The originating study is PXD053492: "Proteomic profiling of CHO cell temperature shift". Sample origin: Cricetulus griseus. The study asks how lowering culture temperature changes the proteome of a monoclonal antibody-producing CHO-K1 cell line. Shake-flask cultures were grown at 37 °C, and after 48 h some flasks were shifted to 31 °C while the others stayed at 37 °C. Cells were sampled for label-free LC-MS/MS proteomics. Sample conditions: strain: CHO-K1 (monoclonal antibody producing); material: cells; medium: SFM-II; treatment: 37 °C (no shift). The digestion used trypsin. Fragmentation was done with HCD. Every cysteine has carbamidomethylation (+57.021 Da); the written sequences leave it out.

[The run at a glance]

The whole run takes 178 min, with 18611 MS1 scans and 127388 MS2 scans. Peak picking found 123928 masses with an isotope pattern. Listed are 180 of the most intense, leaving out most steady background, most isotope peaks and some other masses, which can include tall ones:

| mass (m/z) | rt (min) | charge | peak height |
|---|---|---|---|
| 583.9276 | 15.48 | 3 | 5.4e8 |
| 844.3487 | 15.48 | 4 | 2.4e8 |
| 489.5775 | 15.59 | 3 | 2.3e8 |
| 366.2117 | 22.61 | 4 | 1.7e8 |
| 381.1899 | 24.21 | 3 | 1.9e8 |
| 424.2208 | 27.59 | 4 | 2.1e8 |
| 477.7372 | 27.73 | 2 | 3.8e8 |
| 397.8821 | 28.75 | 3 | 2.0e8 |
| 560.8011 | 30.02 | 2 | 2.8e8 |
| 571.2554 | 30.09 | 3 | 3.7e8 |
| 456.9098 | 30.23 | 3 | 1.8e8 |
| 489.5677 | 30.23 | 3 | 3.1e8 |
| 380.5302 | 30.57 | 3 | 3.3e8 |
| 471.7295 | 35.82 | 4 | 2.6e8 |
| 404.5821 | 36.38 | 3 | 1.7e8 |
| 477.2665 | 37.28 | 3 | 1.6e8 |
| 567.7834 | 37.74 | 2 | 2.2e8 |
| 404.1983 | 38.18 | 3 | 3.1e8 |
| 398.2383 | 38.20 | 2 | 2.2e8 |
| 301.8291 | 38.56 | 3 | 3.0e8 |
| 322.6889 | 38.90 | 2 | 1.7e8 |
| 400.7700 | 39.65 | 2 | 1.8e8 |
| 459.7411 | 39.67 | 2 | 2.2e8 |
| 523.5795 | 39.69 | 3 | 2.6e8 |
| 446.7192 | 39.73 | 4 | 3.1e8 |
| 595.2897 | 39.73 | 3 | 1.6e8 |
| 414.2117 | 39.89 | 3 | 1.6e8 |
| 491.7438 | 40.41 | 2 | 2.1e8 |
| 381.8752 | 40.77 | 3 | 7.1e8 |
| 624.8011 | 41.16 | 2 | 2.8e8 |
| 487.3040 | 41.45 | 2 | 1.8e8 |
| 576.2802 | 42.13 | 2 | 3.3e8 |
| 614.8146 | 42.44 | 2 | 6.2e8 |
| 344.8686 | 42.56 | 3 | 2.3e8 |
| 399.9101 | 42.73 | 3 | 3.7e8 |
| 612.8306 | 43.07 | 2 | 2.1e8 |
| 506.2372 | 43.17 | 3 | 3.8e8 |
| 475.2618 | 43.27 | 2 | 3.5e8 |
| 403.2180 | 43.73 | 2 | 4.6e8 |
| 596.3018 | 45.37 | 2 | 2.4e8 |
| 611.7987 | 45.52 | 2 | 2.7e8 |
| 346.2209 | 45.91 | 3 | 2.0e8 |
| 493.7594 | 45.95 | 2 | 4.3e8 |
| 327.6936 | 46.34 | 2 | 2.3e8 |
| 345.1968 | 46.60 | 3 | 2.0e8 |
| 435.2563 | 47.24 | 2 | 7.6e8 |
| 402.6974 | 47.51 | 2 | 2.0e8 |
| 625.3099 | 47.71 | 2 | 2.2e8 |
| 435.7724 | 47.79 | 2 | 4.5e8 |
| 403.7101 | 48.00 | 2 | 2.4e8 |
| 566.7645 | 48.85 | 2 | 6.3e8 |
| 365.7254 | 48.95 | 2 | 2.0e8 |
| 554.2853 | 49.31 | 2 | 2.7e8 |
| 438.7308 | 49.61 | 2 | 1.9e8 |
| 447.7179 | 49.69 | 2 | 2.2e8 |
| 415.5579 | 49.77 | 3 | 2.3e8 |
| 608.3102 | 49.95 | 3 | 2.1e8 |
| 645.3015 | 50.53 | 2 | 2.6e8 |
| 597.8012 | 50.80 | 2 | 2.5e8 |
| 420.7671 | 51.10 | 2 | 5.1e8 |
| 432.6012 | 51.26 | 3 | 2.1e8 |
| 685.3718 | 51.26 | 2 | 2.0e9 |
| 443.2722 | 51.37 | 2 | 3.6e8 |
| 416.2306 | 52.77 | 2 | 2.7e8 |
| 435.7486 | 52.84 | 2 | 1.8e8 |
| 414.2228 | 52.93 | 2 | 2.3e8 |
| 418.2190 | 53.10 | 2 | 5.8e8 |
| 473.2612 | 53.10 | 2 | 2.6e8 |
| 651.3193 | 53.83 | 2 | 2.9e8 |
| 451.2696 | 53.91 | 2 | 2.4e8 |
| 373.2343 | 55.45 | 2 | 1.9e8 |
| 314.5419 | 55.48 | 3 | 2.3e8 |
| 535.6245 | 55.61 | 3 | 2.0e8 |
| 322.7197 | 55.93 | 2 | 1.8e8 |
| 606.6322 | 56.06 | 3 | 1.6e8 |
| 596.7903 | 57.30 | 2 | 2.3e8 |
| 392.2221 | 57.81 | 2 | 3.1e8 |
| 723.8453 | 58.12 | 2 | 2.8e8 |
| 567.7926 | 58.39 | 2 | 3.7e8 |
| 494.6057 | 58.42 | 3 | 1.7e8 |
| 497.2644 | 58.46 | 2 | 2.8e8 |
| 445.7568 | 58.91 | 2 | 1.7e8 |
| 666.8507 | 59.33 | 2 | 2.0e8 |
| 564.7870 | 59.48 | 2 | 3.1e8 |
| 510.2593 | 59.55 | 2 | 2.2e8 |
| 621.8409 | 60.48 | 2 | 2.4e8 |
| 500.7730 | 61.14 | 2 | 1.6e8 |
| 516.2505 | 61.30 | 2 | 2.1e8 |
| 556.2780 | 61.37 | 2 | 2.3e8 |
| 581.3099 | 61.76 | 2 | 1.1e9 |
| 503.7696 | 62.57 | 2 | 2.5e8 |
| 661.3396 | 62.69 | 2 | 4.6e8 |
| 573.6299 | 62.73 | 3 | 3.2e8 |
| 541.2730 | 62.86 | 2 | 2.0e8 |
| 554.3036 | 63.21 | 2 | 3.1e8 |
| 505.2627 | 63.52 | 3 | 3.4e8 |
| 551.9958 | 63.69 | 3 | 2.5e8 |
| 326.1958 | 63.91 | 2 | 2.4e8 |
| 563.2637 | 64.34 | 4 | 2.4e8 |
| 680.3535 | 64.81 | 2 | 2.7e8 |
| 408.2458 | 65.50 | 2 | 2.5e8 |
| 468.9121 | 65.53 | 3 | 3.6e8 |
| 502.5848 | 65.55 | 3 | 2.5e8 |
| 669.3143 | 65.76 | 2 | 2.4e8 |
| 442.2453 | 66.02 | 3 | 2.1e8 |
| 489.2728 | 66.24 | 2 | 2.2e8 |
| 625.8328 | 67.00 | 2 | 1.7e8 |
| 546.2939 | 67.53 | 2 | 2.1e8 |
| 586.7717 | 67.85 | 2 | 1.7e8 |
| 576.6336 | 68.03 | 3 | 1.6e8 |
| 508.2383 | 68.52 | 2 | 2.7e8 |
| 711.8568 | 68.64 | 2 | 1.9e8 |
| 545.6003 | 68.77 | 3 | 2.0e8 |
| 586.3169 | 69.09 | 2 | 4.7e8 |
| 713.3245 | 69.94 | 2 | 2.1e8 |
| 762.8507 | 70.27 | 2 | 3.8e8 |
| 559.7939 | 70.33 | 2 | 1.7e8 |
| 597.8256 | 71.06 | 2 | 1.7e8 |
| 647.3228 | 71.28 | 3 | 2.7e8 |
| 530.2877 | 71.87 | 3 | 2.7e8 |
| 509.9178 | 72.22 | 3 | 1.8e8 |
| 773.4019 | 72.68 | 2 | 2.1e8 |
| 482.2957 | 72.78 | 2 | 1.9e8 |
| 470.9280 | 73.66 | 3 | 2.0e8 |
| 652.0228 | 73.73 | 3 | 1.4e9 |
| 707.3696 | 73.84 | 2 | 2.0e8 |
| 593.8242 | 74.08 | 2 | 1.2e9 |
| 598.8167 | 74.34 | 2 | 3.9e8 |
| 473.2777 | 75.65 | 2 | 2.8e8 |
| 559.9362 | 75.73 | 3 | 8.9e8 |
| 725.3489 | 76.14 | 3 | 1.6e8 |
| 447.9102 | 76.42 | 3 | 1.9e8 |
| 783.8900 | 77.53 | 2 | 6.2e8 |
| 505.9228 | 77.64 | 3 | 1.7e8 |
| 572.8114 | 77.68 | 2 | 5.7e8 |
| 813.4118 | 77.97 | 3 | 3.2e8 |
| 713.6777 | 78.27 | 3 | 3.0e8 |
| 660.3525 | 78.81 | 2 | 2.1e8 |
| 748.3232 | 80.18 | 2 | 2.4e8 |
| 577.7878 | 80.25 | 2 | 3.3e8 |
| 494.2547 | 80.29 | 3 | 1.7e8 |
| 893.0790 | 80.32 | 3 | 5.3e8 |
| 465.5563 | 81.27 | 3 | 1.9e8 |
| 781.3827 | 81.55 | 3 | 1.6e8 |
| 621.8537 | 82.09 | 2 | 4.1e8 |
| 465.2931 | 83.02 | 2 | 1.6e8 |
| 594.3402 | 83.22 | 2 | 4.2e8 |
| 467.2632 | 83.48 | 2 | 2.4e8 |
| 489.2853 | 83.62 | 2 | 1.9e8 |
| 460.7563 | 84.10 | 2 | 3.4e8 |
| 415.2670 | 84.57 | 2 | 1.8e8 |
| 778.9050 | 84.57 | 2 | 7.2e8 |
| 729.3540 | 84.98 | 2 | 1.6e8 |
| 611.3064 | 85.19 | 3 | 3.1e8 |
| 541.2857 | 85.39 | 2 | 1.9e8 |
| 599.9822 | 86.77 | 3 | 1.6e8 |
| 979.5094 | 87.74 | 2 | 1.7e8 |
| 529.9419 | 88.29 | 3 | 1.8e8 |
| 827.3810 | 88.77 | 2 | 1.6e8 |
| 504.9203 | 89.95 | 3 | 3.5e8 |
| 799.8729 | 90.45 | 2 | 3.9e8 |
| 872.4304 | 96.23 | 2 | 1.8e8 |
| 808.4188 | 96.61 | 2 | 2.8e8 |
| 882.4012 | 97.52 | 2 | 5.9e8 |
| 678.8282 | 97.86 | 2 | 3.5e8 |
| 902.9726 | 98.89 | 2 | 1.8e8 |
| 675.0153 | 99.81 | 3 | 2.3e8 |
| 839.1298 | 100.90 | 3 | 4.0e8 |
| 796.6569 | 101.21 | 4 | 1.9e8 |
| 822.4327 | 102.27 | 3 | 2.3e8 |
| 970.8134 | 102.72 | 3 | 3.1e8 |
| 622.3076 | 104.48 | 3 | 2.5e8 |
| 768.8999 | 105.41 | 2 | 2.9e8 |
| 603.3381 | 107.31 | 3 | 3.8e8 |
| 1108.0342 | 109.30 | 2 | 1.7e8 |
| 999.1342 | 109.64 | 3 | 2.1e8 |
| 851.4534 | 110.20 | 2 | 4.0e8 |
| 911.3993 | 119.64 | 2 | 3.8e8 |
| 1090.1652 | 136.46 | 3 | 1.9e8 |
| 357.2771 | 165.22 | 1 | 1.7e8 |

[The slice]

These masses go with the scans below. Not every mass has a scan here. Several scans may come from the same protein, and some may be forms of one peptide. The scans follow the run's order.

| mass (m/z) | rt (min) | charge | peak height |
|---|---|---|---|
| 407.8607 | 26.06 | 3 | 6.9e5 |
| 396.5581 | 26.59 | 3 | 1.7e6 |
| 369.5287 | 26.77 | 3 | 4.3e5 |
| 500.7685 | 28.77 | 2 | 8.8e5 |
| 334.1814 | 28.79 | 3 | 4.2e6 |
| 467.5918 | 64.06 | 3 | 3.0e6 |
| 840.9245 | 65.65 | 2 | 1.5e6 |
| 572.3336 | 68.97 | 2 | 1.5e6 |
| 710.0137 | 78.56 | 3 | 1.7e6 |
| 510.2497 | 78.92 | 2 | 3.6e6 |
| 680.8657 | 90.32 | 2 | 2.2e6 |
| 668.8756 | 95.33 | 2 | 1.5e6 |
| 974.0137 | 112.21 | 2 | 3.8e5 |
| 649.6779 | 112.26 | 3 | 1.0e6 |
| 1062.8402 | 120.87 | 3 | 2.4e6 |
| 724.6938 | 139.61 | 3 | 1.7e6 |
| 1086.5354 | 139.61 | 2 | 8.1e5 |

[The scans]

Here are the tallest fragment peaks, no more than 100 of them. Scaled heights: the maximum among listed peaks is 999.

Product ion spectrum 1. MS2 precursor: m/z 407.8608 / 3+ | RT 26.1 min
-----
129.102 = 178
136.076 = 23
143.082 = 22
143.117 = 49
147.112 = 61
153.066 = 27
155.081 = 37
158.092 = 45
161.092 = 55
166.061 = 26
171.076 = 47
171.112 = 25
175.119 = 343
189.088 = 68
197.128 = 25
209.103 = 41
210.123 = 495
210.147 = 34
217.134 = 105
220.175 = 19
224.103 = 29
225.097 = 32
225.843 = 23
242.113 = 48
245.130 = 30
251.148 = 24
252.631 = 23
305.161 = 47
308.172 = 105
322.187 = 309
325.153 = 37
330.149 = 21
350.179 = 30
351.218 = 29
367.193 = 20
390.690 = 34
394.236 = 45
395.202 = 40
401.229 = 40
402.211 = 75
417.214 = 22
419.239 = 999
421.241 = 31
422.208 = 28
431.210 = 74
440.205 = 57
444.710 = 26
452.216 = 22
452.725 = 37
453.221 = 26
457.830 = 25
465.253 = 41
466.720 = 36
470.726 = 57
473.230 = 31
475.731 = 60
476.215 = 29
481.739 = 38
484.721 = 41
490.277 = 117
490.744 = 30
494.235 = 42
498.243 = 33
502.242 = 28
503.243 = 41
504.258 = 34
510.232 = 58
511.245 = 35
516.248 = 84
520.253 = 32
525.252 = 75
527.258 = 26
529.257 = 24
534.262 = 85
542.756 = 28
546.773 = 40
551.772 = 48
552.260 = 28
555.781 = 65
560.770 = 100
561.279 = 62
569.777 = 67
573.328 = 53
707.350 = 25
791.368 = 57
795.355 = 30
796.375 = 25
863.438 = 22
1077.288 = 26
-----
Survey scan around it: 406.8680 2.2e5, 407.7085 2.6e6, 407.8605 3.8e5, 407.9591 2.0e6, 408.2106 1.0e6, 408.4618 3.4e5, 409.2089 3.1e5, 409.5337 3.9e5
Call: TSEISEAHYGK
Reliability: strong
Source protein: Leucine zipper protein 1 (Luzp1, A0A3L7I8J7)
Fragment matches: 147.11 y1, 367.19 y3, 504.26 y4, 252.63 y4²⁺, 791.37 y7, 452.73 y8²⁺, 560.77 y10²⁺, 189.09 b2, 431.21 b4, 129.10 y1-H2O, 551.77 y10-H2O²⁺, 552.26 y10-NH3²⁺, 171.08 b2-H2O, 161.09 a2, 136.08 Y immonium
Apparently also in the isolation window: VAHSDKPGSTSAAPFR (4+), giving 171.11 b2, 175.12 y1, 308.17 b3, 322.19 y2, 395.20 b4, 419.24 y3, 490.28 y4, 510.23 b5

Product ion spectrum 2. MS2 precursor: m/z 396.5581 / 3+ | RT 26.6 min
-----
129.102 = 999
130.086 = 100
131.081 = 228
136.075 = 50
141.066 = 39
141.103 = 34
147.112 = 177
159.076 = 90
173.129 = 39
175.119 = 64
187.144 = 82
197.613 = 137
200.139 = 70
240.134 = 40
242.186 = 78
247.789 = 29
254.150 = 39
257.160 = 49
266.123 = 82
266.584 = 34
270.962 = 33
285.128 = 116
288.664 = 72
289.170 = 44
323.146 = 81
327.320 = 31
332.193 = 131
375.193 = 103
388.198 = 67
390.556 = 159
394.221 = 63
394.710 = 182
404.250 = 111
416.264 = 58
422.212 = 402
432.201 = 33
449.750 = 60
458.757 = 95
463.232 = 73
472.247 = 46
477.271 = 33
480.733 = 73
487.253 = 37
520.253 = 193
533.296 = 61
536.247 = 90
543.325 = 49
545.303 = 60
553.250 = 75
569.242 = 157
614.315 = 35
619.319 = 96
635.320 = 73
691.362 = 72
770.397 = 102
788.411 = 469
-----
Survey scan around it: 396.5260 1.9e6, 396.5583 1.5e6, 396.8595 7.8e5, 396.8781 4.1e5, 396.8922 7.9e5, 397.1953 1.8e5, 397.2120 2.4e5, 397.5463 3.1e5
Call: GTLKPGTESGLK
Reliability: very strong
Source protein: Leucine zipper protein 1 (Luzp1, A0A3L7I8J7)
Fragment matches: 147.11 y1, 404.25 y4, 533.30 y5, 691.36 y7, 788.41 y8, 394.71 y8²⁺, 458.76 y9²⁺, 159.08 b2, 129.10 y1-H2O, 130.09 y1-NH3, 242.19 y2-H2O, 770.40 y8-H2O, 449.75 y9-H2O²⁺, 141.07 b2-H2O, 254.15 b3-H2O, 131.08 a2, 390.56 p-H2O³⁺

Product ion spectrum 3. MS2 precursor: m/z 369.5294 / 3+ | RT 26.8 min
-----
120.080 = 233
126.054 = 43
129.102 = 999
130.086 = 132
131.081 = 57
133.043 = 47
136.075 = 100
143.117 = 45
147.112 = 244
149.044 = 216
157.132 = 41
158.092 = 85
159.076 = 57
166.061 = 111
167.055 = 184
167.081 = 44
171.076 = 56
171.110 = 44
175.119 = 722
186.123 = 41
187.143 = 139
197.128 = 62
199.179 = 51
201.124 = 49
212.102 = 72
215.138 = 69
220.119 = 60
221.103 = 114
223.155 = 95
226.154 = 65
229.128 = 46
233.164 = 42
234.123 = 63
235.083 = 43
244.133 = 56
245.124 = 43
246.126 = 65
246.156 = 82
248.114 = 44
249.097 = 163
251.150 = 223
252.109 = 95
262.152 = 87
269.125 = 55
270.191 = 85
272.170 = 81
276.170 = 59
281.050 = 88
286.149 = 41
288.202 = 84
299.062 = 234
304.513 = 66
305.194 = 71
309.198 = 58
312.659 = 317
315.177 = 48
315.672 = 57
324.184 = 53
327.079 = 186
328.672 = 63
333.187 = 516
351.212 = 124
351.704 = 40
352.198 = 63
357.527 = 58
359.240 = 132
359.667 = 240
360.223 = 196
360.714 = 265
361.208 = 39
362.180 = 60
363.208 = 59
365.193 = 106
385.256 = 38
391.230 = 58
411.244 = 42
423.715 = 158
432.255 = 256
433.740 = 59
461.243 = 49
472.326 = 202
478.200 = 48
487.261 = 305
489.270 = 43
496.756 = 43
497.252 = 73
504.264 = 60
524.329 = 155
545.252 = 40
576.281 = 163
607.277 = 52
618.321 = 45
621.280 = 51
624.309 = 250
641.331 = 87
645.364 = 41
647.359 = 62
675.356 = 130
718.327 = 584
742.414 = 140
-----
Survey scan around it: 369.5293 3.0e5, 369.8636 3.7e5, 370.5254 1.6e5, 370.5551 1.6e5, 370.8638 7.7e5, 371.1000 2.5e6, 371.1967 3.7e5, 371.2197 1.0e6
Call: LFKPCASQR
Reliability: very strong
Source protein: Glucoside xylosyltransferase 1 (Gxylt1, A0A9J7JBZ7)
Fragment matches: 175.12 y1, 461.24 y4, 621.28 y5, 718.33 y6, 359.67 y6²⁺, 423.72 y7²⁺, 497.25 y8²⁺, 158.09 y1-NH3, 286.15 y2-NH3, 186.12 b3-H2O²⁺, 233.16 a2, 120.08 F immonium, 133.04 C(cam) immonium

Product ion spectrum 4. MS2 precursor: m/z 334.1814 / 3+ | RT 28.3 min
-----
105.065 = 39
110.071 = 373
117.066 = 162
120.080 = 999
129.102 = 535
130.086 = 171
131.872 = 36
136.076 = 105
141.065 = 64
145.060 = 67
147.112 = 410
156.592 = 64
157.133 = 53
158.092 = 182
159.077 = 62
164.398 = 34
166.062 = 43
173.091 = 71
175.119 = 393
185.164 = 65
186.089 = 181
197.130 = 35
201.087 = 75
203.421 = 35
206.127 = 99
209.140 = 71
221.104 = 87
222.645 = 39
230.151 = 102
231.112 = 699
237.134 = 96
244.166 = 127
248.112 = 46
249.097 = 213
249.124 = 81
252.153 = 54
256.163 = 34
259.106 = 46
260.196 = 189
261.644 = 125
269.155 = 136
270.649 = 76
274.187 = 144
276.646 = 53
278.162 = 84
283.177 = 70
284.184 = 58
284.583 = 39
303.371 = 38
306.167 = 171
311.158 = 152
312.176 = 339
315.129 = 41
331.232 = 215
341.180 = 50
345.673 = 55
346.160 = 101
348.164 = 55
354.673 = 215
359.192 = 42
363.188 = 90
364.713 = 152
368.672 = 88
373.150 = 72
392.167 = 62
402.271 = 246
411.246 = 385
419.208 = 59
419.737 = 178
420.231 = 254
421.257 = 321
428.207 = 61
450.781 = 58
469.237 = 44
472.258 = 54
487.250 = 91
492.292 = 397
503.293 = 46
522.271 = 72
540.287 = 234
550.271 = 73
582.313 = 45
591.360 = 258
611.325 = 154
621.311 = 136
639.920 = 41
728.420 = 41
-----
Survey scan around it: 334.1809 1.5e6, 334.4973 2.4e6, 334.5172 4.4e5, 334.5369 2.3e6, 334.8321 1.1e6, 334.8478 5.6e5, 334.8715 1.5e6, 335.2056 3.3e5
Call: GSQHVAFVR
Reliability: very strong
Source protein: SRA stem-loop-interacting RNA-binding protein, mitochondrial isoform X1 (Slirp, A0A9J7JPW5)
Fragment matches: 175.12 y1, 274.19 y2, 421.26 y3, 492.29 y4, 591.36 y5, 728.42 y6, 364.71 y6²⁺, 472.26 y8²⁺, 145.06 b2, 158.09 y1-NH3, 420.23 y7-NH3²⁺, 392.17 b4-H2O, 117.07 a2, 110.07 H immonium, 120.08 F immonium
Apparently also in the isolation window: TKEQLAALK (3+), giving 147.11 y1, 230.15 b2, 260.20 y2, 331.23 y3, 359.19 b3, 402.27 y4, 487.25 b4

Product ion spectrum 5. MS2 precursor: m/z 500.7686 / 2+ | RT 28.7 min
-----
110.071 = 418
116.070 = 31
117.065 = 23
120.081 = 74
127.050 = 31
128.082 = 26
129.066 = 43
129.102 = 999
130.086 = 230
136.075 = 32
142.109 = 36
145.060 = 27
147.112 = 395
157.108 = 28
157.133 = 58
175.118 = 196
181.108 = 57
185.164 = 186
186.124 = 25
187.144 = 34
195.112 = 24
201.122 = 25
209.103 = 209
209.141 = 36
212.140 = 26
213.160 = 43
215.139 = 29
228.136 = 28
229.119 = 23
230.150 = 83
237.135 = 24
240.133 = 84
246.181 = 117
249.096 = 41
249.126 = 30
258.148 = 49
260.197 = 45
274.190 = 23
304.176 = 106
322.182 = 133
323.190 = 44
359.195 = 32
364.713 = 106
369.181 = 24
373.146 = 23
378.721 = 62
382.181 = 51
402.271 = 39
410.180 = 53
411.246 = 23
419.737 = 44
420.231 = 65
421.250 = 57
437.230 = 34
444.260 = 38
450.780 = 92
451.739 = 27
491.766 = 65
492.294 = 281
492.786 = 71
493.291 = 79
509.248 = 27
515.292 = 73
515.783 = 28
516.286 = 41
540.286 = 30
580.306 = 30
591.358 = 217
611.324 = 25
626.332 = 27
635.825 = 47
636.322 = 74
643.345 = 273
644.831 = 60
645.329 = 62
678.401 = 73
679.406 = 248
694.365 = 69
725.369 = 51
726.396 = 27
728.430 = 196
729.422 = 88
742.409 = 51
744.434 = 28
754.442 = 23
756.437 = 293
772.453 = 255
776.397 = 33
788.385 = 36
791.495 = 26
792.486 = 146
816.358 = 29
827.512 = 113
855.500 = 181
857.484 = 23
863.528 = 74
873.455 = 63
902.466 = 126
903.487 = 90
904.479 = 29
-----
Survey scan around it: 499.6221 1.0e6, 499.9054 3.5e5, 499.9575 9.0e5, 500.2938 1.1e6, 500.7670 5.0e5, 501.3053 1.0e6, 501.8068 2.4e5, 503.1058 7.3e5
The same neutral mass as scan 4, in a different charge state and at about the same time. Shared peaks include scan 4's b2, y1, y2, y3, y4, y5, y6 and y6²⁺.
Call: GSQHVAFVR
Reliability: very strong
Source protein: SRA stem-loop-interacting RNA-binding protein, mitochondrial isoform X1 (Slirp, A0A9J7JPW5)
Fragment matches: 175.12 y1, 274.19 y2, 421.25 y3, 492.29 y4, 591.36 y5, 728.43 y6, 364.71 y6²⁺, 145.06 b2, 410.18 b4, 509.25 b5, 157.11 y1-H2O, 420.23 y7-NH3²⁺, 127.05 b2-H2O, 117.07 a2, 382.18 a4, 491.77 p-H2O²⁺, 110.07 H immonium, 120.08 F immonium
Apparently also in the isolation window: TKEQLAALK (2+), giving 147.11 y1, 230.15 b2, 260.20 y2, 359.20 b3, 402.27 y4, 742.41 b7, 772.45 y7

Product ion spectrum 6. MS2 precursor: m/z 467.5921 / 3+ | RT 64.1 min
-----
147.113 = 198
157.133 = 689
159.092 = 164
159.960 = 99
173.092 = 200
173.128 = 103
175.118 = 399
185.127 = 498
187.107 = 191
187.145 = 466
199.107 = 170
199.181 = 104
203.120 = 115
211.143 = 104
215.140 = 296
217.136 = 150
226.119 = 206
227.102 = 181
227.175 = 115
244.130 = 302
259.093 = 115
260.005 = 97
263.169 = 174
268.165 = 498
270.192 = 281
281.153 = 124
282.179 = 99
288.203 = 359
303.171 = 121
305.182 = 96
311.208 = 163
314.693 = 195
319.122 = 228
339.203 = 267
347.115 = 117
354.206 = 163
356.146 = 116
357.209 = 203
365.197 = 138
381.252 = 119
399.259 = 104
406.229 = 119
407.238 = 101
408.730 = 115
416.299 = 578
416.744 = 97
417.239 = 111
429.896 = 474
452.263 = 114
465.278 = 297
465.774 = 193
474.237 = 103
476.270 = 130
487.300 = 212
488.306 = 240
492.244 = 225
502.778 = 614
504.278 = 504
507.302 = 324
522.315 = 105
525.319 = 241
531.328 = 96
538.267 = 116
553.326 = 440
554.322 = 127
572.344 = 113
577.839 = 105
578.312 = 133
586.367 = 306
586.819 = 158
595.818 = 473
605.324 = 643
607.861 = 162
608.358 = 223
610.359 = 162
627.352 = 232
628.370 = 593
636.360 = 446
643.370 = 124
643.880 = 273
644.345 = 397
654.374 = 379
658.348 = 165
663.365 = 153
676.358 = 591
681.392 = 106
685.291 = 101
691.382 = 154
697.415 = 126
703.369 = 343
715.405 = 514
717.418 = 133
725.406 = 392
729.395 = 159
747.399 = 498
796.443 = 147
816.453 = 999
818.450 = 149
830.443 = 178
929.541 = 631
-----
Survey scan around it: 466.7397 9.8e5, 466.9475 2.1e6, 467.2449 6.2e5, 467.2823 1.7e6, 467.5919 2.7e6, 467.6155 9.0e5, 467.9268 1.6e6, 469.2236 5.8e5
Call: RIPWTAATSELR
Reliability: very strong
Source protein: SRA stem-loop-interacting RNA-binding protein, mitochondrial isoform X1 (Slirp, A0A9J7JPW5)
Fragment matches: 175.12 y1, 288.20 y2, 417.24 y3, 504.28 y4, 605.32 y5, 303.17 y5²⁺, 676.36 y6, 747.40 y7, 270.19 b2, 553.33 b4, 654.37 b5, 725.41 b6, 796.44 b7, 244.13 y4-NH3²⁺, 658.35 y6-H2O, 729.40 y7-H2O, 365.20 y7-H2O²⁺, 830.44 y8-H2O, 268.17 b4-H2O²⁺, 636.36 b5-H2O, 354.21 b6-H2O²⁺, 697.42 a6, 159.09 W immonium
Apparently also in the isolation window: IAATILTSPDLRK (3+), giving 147.11 y1, 185.13 b2, 416.30 y3, 715.41 y6, 816.45 y7, 929.54 y8

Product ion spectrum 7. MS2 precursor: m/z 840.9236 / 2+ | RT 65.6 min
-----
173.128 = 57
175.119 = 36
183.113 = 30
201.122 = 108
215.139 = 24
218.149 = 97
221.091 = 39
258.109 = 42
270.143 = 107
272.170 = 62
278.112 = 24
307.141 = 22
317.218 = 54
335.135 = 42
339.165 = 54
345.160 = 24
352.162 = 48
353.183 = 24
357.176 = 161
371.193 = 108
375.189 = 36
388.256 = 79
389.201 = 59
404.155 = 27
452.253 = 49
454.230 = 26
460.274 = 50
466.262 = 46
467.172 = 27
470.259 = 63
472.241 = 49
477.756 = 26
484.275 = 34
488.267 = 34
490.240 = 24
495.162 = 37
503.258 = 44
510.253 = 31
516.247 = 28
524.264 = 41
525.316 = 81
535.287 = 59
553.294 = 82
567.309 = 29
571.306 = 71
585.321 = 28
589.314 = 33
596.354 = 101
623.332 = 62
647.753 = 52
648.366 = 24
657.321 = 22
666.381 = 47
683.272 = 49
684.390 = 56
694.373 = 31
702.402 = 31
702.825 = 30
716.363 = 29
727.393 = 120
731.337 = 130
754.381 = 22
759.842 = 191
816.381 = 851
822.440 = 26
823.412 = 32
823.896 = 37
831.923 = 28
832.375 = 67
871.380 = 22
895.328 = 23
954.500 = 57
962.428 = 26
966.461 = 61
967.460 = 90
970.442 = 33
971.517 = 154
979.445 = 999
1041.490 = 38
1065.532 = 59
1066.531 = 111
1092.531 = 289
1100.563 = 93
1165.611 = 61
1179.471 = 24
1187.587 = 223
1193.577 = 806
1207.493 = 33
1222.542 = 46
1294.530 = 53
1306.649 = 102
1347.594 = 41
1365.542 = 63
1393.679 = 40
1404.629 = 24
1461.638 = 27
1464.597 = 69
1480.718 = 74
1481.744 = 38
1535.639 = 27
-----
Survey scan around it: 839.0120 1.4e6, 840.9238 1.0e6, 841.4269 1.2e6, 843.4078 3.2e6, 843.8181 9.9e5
Call: VTSSITIYPSESSGPR
Reliability: very strong
Source protein: Leucine zipper protein 1 (Luzp1, A0A3L7I8J7)
Fragment matches: 175.12 y1, 272.17 y2, 503.26 y5, 816.38 y8, 979.45 y9, 1092.53 y10, 1193.58 y11, 1306.65 y12, 1393.68 y13, 1480.72 y14, 201.12 b2, 375.19 b4, 488.27 b5, 589.31 b6, 702.40 b7, 962.43 y9-NH3, 183.11 b2-H2O, 270.14 b3-H2O, 357.18 b4-H2O, 470.26 b5-H2O, 571.31 b6-H2O, 684.39 b7-H2O, 173.13 a2, 460.27 a5, 831.92 p-H2O²⁺, 215.14 int. IT, 389.20 int. TSSI

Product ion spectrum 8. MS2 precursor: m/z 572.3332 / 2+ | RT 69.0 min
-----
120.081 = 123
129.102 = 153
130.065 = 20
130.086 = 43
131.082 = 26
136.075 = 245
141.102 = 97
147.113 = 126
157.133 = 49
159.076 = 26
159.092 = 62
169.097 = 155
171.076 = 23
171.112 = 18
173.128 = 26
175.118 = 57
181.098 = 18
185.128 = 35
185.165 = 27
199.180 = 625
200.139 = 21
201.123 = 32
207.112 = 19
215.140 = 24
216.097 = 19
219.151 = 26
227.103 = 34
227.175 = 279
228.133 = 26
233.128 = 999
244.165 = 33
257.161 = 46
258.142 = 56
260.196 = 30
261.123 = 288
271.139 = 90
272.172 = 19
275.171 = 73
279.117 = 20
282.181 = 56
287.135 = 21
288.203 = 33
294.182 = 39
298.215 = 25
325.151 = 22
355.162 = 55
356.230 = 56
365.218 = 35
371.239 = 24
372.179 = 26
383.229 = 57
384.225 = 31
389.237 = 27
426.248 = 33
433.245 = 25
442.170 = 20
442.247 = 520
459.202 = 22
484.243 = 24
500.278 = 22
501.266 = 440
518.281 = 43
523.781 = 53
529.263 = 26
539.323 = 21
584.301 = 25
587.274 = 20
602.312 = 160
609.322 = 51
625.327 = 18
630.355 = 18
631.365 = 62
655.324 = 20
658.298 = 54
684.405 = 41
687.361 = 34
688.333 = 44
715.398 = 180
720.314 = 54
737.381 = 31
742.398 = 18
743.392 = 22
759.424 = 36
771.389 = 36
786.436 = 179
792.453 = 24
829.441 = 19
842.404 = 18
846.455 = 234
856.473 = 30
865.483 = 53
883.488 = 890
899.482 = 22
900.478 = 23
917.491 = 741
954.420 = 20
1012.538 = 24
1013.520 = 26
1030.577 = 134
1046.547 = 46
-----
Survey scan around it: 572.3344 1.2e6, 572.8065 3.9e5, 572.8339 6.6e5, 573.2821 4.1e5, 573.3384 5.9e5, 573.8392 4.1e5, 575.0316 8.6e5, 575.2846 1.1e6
Call: ILASQLEEIK
Reliability: very strong
Source protein: Leucine zipper protein 1 (Luzp1, A0A3L7I8J7)
Fragment matches: 147.11 y1, 260.20 y2, 389.24 y3, 518.28 y4, 631.37 y5, 759.42 y6, 846.46 y7, 917.49 y8, 1030.58 y9, 227.18 b2, 298.22 b3, 129.10 y1-H2O, 130.09 y1-NH3, 742.40 y6-NH3, 899.48 y8-H2O, 199.18 a2, 287.14 int. ASQ, 372.18 int. LEE, 900.48 y8-H2O isotope

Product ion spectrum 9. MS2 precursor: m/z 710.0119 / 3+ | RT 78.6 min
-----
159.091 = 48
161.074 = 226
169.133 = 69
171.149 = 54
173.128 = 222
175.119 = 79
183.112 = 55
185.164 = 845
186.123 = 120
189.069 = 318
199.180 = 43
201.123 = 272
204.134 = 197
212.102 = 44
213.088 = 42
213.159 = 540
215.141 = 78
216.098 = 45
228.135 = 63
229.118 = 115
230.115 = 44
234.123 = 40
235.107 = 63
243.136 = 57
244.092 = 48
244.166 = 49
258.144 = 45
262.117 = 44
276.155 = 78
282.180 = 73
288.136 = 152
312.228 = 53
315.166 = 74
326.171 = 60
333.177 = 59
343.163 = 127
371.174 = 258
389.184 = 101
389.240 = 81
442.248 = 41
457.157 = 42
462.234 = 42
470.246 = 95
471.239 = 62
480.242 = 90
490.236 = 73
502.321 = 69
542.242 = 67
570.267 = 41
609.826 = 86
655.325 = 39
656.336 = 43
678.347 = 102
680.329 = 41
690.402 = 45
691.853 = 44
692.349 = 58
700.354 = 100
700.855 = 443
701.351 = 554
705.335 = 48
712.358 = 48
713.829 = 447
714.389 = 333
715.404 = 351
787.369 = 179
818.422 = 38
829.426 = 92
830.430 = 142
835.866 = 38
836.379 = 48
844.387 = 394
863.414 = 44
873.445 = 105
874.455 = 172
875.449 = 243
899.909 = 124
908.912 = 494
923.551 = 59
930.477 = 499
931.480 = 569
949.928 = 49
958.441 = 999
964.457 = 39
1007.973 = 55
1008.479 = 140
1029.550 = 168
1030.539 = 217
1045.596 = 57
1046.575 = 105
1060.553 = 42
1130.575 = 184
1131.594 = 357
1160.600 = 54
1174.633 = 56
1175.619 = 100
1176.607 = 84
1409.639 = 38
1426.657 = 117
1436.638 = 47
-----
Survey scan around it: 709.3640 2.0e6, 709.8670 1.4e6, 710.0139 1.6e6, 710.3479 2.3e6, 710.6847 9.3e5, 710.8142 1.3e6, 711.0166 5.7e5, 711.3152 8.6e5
Call: LVVENFPSYRDEAQFEGK
Reliability: very strong
Source protein: Heterogeneous nuclear ribonucleoprotein K (I79_020709, G3IAS8)
Fragment matches: 204.13 y2, 333.18 y3, 480.24 y4, 1426.66 y12, 713.83 y12²⁺, 787.37 y13²⁺, 844.39 y14²⁺, 908.91 y15²⁺, 958.44 y16²⁺, 1007.97 y17²⁺, 213.16 b2, 312.23 b3, 186.12 y2-H2O, 315.17 y3-H2O, 462.23 y4-H2O, 1409.64 y12-NH3, 835.87 y14-NH3²⁺, 899.91 y15-H2O²⁺, 949.93 y16-NH3²⁺, 185.16 a2, 343.16 int. VEN
Apparently also in the isolation window: GMVTVTDPDLIEK (2+), giving 189.07 b2, 276.16 y2, 288.14 b3, 389.18 b4, 389.24 y3, 502.32 y4, 829.43 y7, 930.48 y8, 1029.55 y9

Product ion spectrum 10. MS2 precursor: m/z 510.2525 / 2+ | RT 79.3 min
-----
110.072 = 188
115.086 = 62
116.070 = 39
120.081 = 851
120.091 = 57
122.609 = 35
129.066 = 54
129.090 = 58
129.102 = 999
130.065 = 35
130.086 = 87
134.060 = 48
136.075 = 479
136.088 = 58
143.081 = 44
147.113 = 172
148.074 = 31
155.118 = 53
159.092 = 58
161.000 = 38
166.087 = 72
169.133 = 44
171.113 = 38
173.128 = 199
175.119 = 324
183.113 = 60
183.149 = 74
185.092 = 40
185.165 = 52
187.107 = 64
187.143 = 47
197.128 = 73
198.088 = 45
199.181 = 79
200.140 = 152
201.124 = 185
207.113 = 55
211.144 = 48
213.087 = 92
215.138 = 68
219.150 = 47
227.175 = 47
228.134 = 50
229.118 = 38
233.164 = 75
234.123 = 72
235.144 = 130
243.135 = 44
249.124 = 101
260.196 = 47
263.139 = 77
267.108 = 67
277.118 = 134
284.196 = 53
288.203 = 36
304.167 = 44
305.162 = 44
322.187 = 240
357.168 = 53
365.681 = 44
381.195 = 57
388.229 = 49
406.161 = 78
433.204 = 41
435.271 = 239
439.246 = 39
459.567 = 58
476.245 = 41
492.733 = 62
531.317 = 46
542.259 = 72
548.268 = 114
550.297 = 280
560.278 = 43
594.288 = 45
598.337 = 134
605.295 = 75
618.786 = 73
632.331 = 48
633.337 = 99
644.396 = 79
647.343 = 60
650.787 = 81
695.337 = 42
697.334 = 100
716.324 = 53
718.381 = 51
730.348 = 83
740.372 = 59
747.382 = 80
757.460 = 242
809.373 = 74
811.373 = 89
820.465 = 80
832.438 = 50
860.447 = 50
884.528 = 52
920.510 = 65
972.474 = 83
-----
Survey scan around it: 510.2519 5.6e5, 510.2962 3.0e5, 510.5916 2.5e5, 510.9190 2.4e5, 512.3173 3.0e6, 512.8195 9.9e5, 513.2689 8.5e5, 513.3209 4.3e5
Call: VSDLTAEER
Reliability: moderate
Source protein: Cytohesin 1 (Cyth1, A0A8C2LWY4), if the peptide is right
Fragment matches: 175.12 y1, 304.17 y2, 433.20 y3, 605.30 y5, 718.38 y6, 187.11 b2

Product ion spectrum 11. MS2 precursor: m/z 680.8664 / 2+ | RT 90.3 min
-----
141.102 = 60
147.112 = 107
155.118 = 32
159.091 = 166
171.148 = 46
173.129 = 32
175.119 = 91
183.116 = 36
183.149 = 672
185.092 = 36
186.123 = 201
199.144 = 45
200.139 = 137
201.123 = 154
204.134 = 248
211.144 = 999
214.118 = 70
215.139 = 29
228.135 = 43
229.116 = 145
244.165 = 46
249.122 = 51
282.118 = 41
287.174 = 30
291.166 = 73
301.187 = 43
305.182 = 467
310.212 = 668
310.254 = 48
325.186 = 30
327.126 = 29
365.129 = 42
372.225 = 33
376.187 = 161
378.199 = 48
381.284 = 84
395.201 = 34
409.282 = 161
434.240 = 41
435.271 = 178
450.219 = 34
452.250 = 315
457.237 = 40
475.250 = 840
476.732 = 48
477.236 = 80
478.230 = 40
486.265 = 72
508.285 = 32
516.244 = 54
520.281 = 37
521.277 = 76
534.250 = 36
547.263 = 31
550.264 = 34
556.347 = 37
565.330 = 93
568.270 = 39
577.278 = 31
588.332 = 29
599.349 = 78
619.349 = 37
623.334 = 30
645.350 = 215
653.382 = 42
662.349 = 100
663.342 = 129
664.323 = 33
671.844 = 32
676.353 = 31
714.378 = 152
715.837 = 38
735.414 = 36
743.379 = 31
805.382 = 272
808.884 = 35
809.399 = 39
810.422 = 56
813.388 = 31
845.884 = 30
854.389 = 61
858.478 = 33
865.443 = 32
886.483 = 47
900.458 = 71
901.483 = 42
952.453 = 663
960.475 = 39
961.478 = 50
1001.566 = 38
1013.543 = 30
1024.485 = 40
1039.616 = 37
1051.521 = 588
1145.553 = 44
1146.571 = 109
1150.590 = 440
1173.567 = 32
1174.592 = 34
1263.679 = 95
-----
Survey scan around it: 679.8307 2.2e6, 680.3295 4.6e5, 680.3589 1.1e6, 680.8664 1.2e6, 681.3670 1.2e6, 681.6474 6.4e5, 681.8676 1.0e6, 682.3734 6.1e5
Call: PLVVFCGLPSSGK
Reliability: very strong
Source protein: Protein KTI12 homolog (Kti12, A0A9J7JHG6)
Fragment matches: 147.11 y1, 204.13 y2, 291.17 y3, 378.20 y4, 475.25 y5, 588.33 y6, 645.35 y7, 805.38 y8, 952.45 y9, 476.73 y9²⁺, 1051.52 y10, 1150.59 y11, 1263.68 y12, 211.14 b2, 310.21 b3, 409.28 b4, 556.35 b5, 886.48 b8, 186.12 y2-H2O, 457.24 y5-H2O, 623.33 y12-H2O²⁺, 183.15 a2, 381.28 a4, 171.15 int. VV-CO, 185.09 int. PS, 199.14 int. VV, 365.13 int. FCG

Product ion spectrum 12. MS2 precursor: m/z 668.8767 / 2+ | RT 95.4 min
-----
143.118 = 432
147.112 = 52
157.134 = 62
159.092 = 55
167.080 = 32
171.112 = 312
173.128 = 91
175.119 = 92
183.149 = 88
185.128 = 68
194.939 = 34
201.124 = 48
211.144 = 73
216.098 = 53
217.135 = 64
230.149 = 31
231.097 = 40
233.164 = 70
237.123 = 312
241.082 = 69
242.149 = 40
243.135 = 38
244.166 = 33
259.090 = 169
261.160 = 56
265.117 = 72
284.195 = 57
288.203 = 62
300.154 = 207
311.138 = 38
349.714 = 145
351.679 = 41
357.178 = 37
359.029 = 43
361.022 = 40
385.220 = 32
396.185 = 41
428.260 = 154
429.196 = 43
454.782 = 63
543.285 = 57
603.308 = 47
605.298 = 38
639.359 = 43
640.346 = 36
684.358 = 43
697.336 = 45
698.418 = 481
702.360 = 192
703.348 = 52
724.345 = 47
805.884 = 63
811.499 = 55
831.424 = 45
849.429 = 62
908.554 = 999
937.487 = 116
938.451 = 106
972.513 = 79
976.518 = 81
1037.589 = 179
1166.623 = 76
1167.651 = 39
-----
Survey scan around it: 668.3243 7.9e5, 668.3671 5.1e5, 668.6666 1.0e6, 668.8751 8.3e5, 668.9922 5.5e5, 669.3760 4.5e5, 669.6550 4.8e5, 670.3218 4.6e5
Call: GLEEPLPLAEIR
Reliability: very strong
Source protein: Protein KTI12 homolog (Kti12, A0A9J7JHG6)
Fragment matches: 175.12 y1, 288.20 y2, 698.42 y6, 349.71 y6²⁺, 811.50 y7, 908.55 y8, 454.78 y8²⁺, 1037.59 y9, 1166.62 y10, 171.11 b2, 300.15 b3, 429.20 b4, 143.12 a2, 157.13 int. LA-CO, 183.15 int. PL-CO, 185.13 int. LA, 211.14 int. PL, 231.10 int. EE-CO, 241.08 int. EE-H2O, 243.14 int. LE, 259.09 int. EE

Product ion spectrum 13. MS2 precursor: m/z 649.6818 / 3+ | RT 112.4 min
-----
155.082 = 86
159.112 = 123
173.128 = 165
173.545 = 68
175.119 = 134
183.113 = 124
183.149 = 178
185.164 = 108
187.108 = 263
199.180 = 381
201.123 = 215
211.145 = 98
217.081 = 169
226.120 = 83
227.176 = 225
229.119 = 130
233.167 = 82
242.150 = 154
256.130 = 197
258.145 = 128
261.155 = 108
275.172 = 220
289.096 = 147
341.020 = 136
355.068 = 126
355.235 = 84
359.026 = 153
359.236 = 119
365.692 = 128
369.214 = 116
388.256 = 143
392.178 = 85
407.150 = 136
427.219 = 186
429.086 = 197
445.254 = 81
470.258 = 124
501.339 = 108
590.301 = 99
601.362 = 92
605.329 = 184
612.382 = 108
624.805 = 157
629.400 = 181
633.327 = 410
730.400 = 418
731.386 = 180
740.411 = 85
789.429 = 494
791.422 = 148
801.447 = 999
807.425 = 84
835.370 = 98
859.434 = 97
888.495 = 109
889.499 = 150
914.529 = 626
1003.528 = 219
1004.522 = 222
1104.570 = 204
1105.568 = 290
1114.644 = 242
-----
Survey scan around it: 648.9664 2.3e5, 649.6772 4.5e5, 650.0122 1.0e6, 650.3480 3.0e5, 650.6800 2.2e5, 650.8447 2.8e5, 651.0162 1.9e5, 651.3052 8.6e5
Call: LLQDYPITDVCQILQK
Reliability: very strong
Source protein: TBC1 domain family member 13 (Tbc1d13, G3IJA9)
Fragment matches: 275.17 y2, 388.26 y3, 501.34 y4, 629.40 y5, 789.43 y6, 888.50 y7, 1003.53 y8, 1104.57 y9, 227.18 b2, 355.24 b3, 470.26 b4, 633.33 b5, 258.15 y2-NH3, 199.18 a2, 605.33 a5, 427.22 int. PITD

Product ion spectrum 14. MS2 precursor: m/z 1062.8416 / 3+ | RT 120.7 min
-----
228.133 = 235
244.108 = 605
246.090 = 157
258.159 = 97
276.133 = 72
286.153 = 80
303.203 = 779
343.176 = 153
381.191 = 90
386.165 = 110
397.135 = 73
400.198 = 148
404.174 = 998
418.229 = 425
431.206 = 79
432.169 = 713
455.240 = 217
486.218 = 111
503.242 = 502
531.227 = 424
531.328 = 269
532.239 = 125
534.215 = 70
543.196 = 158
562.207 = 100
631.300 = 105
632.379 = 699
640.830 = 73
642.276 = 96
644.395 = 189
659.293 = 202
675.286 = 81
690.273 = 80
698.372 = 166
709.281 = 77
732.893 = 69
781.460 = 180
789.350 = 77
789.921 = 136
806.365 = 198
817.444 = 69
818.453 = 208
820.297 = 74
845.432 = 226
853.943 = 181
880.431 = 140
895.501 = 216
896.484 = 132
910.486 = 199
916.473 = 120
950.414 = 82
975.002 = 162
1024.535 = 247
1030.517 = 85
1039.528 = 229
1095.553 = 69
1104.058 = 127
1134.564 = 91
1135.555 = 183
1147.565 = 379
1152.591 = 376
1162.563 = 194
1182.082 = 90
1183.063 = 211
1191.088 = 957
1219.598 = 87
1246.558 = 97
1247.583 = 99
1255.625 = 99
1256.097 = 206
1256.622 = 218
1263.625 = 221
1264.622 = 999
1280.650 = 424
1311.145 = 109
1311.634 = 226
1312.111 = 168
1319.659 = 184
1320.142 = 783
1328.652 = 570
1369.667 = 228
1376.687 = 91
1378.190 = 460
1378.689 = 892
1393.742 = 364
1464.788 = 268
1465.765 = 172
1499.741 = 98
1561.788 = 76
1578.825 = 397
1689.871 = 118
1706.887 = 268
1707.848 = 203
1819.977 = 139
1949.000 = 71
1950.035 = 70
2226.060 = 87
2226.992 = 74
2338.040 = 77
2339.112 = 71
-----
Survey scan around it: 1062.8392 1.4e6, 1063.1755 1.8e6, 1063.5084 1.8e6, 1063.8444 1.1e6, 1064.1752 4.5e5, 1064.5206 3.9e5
Call: GMGWVQFSSEEELQNALQQENHIIDGVK
Reliability: very strong
Source protein: SRA stem-loop-interacting RNA-binding protein, mitochondrial isoform X1 (Slirp, A0A9J7JPW5)
Fragment matches: 303.20 y3, 418.23 y4, 644.40 y6, 781.46 y7, 895.50 y8, 1024.54 y9, 1152.59 y10, 1280.65 y11, 640.83 y11²⁺, 1393.74 y12, 1464.79 y13, 732.89 y13²⁺, 1578.83 y14, 789.92 y14²⁺, 1706.89 y15, 853.94 y15²⁺, 1819.98 y16, 910.49 y16²⁺, 1949.00 y17, 975.00 y17²⁺, 1039.53 y18²⁺, 1104.06 y19²⁺, 1147.57 y20²⁺, 1191.09 y21²⁺, 1264.62 y22²⁺, 1328.65 y23²⁺, 1378.19 y24²⁺, 1499.74 y26²⁺, 246.09 b3, 432.17 b4, 659.29 b6, 806.37 b7, 1135.56 y10-NH3, 1263.63 y11-NH3, 1561.79 y14-NH3, 1689.87 y15-NH3, 845.43 y15-NH3²⁺, 1030.52 y18-H2O²⁺, 1095.55 y19-NH3²⁺, 1182.08 y21-H2O²⁺, 1255.63 y22-H2O²⁺, 1256.10 y22-NH3²⁺, 1319.66 y23-H2O²⁺, 1320.14 y23-NH3²⁺, 1369.67 y24-NH3²⁺, 642.28 b6-NH3, 789.35 b7-NH3, 404.17 a4, 631.30 a6, 228.13 int. VQ, 244.11 int. GW, 258.16 int. WV-CO, 276.13 int. QF, 286.15 int. WV, 343.18 int. GWV, 386.17 int. QQE, 1378.69 y24²⁺ isotope

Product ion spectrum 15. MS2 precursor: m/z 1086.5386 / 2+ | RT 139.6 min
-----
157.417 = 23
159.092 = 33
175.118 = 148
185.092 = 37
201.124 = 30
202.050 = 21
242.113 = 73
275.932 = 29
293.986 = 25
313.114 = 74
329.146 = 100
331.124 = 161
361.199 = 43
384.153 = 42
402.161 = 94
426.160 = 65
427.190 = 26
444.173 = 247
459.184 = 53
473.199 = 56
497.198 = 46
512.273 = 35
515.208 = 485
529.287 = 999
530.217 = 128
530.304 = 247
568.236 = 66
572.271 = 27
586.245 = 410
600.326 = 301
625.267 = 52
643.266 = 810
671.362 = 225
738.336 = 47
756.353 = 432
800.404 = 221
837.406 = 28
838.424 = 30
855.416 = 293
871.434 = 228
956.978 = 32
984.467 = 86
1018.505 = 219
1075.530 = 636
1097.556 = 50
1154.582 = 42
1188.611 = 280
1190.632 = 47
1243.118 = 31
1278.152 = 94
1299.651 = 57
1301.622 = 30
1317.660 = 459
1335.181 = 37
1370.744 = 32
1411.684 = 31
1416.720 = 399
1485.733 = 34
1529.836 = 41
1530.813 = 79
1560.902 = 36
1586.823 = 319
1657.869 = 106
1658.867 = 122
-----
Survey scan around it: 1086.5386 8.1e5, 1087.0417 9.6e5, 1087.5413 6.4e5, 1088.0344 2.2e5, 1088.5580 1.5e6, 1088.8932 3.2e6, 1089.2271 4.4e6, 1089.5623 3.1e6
Call: [Acetyl]-AAGSDAAGLVELGFAEAAPAWR
Reliability: very strong
Source protein: Programmed cell death protein 2 (Pdcd2, A0A3L7I7X1)
Fragment matches: 175.12 y1, 361.20 y2, 529.29 y4, 600.33 y5, 671.36 y6, 800.40 y7, 871.43 y8, 1018.51 y9, 1075.53 y10, 1188.61 y11, 1317.66 y12, 1416.72 y13, 1586.82 y15, 1657.87 y16, 185.09 b2, 242.11 b3, 329.15 b4, 444.17 b5, 515.21 b6, 586.25 b7, 643.27 b8, 756.35 b9, 855.42 b10, 984.47 b11, 1097.56 b12, 1154.58 b13, 1301.62 b14, 1299.65 y12-H2O, 956.98 y19-H2O²⁺, 426.16 b5-H2O, 497.20 b6-H2O, 568.24 b7-H2O, 625.27 b8-H2O, 738.34 b9-H2O, 837.41 b10-H2O, 331.12 int. AGSD, 159.09 W immonium, 1658.87 y16 isotope

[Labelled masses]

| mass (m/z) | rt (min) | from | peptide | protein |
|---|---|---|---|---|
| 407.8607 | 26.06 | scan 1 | TSEISEAHYGK | Luzp1 |
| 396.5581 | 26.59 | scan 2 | GTLKPGTESGLK | Luzp1 |
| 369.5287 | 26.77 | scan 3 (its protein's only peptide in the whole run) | LFKPCASQR | Gxylt1 (rests on one peptide) |
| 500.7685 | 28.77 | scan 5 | GSQHVAFVR | Slirp |
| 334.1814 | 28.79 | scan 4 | GSQHVAFVR | Slirp |
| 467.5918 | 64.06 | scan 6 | RIPWTAATSELR | Slirp |
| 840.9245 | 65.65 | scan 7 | VTSSITIYPSESSGPR | Luzp1 |
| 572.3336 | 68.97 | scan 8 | ILASQLEEIK | Luzp1 |
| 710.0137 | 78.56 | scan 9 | LVVENFPSYRDEAQFEGK | Heterogeneous nuclear ribonucleoprotein K (G3IAS8) |
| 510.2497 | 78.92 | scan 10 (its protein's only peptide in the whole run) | VSDLTAEER (uncertain) | Cyth1, if the peptide is right (rests on one peptide) |
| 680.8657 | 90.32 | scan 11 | PLVVFCGLPSSGK | Kti12 |
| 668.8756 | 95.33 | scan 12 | GLEEPLPLAEIR | Kti12 |
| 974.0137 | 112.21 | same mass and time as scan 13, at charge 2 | LLQDYPITDVCQILQK | Tbc1d13 |
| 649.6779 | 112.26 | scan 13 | LLQDYPITDVCQILQK | Tbc1d13 |
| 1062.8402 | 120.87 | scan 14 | GMGWVQFSSEEELQNALQQENHIIDGVK | Slirp |
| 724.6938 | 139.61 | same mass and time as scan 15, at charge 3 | [Acetyl]-AAGSDAAGLVELGFAEAAPAWR | Pdcd2 |
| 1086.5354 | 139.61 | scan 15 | [Acetyl]-AAGSDAAGLVELGFAEAAPAWR | Pdcd2 |

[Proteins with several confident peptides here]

- Scans 1, 2, 7 and 8: 4 peptides of Leucine zipper protein 1 (Luzp1, A0A3L7I8J7). These scans cover residues 336-345, 490-501, 530-540 and 790-805 of its 1069 residues.
- Scans 4, 5, 6 and 14: 3 peptides of SRA stem-loop-interacting RNA-binding protein, mitochondrial isoform X1 (Slirp, A0A9J7JPW5). These scans cover residues 16-36 and 61-88 of its 117 residues.
- Scans 11 and 12: 2 peptides of Protein KTI12 homolog (Kti12, A0A9J7JHG6). These scans cover residues 26-38 and 230-241 of its 350 residues.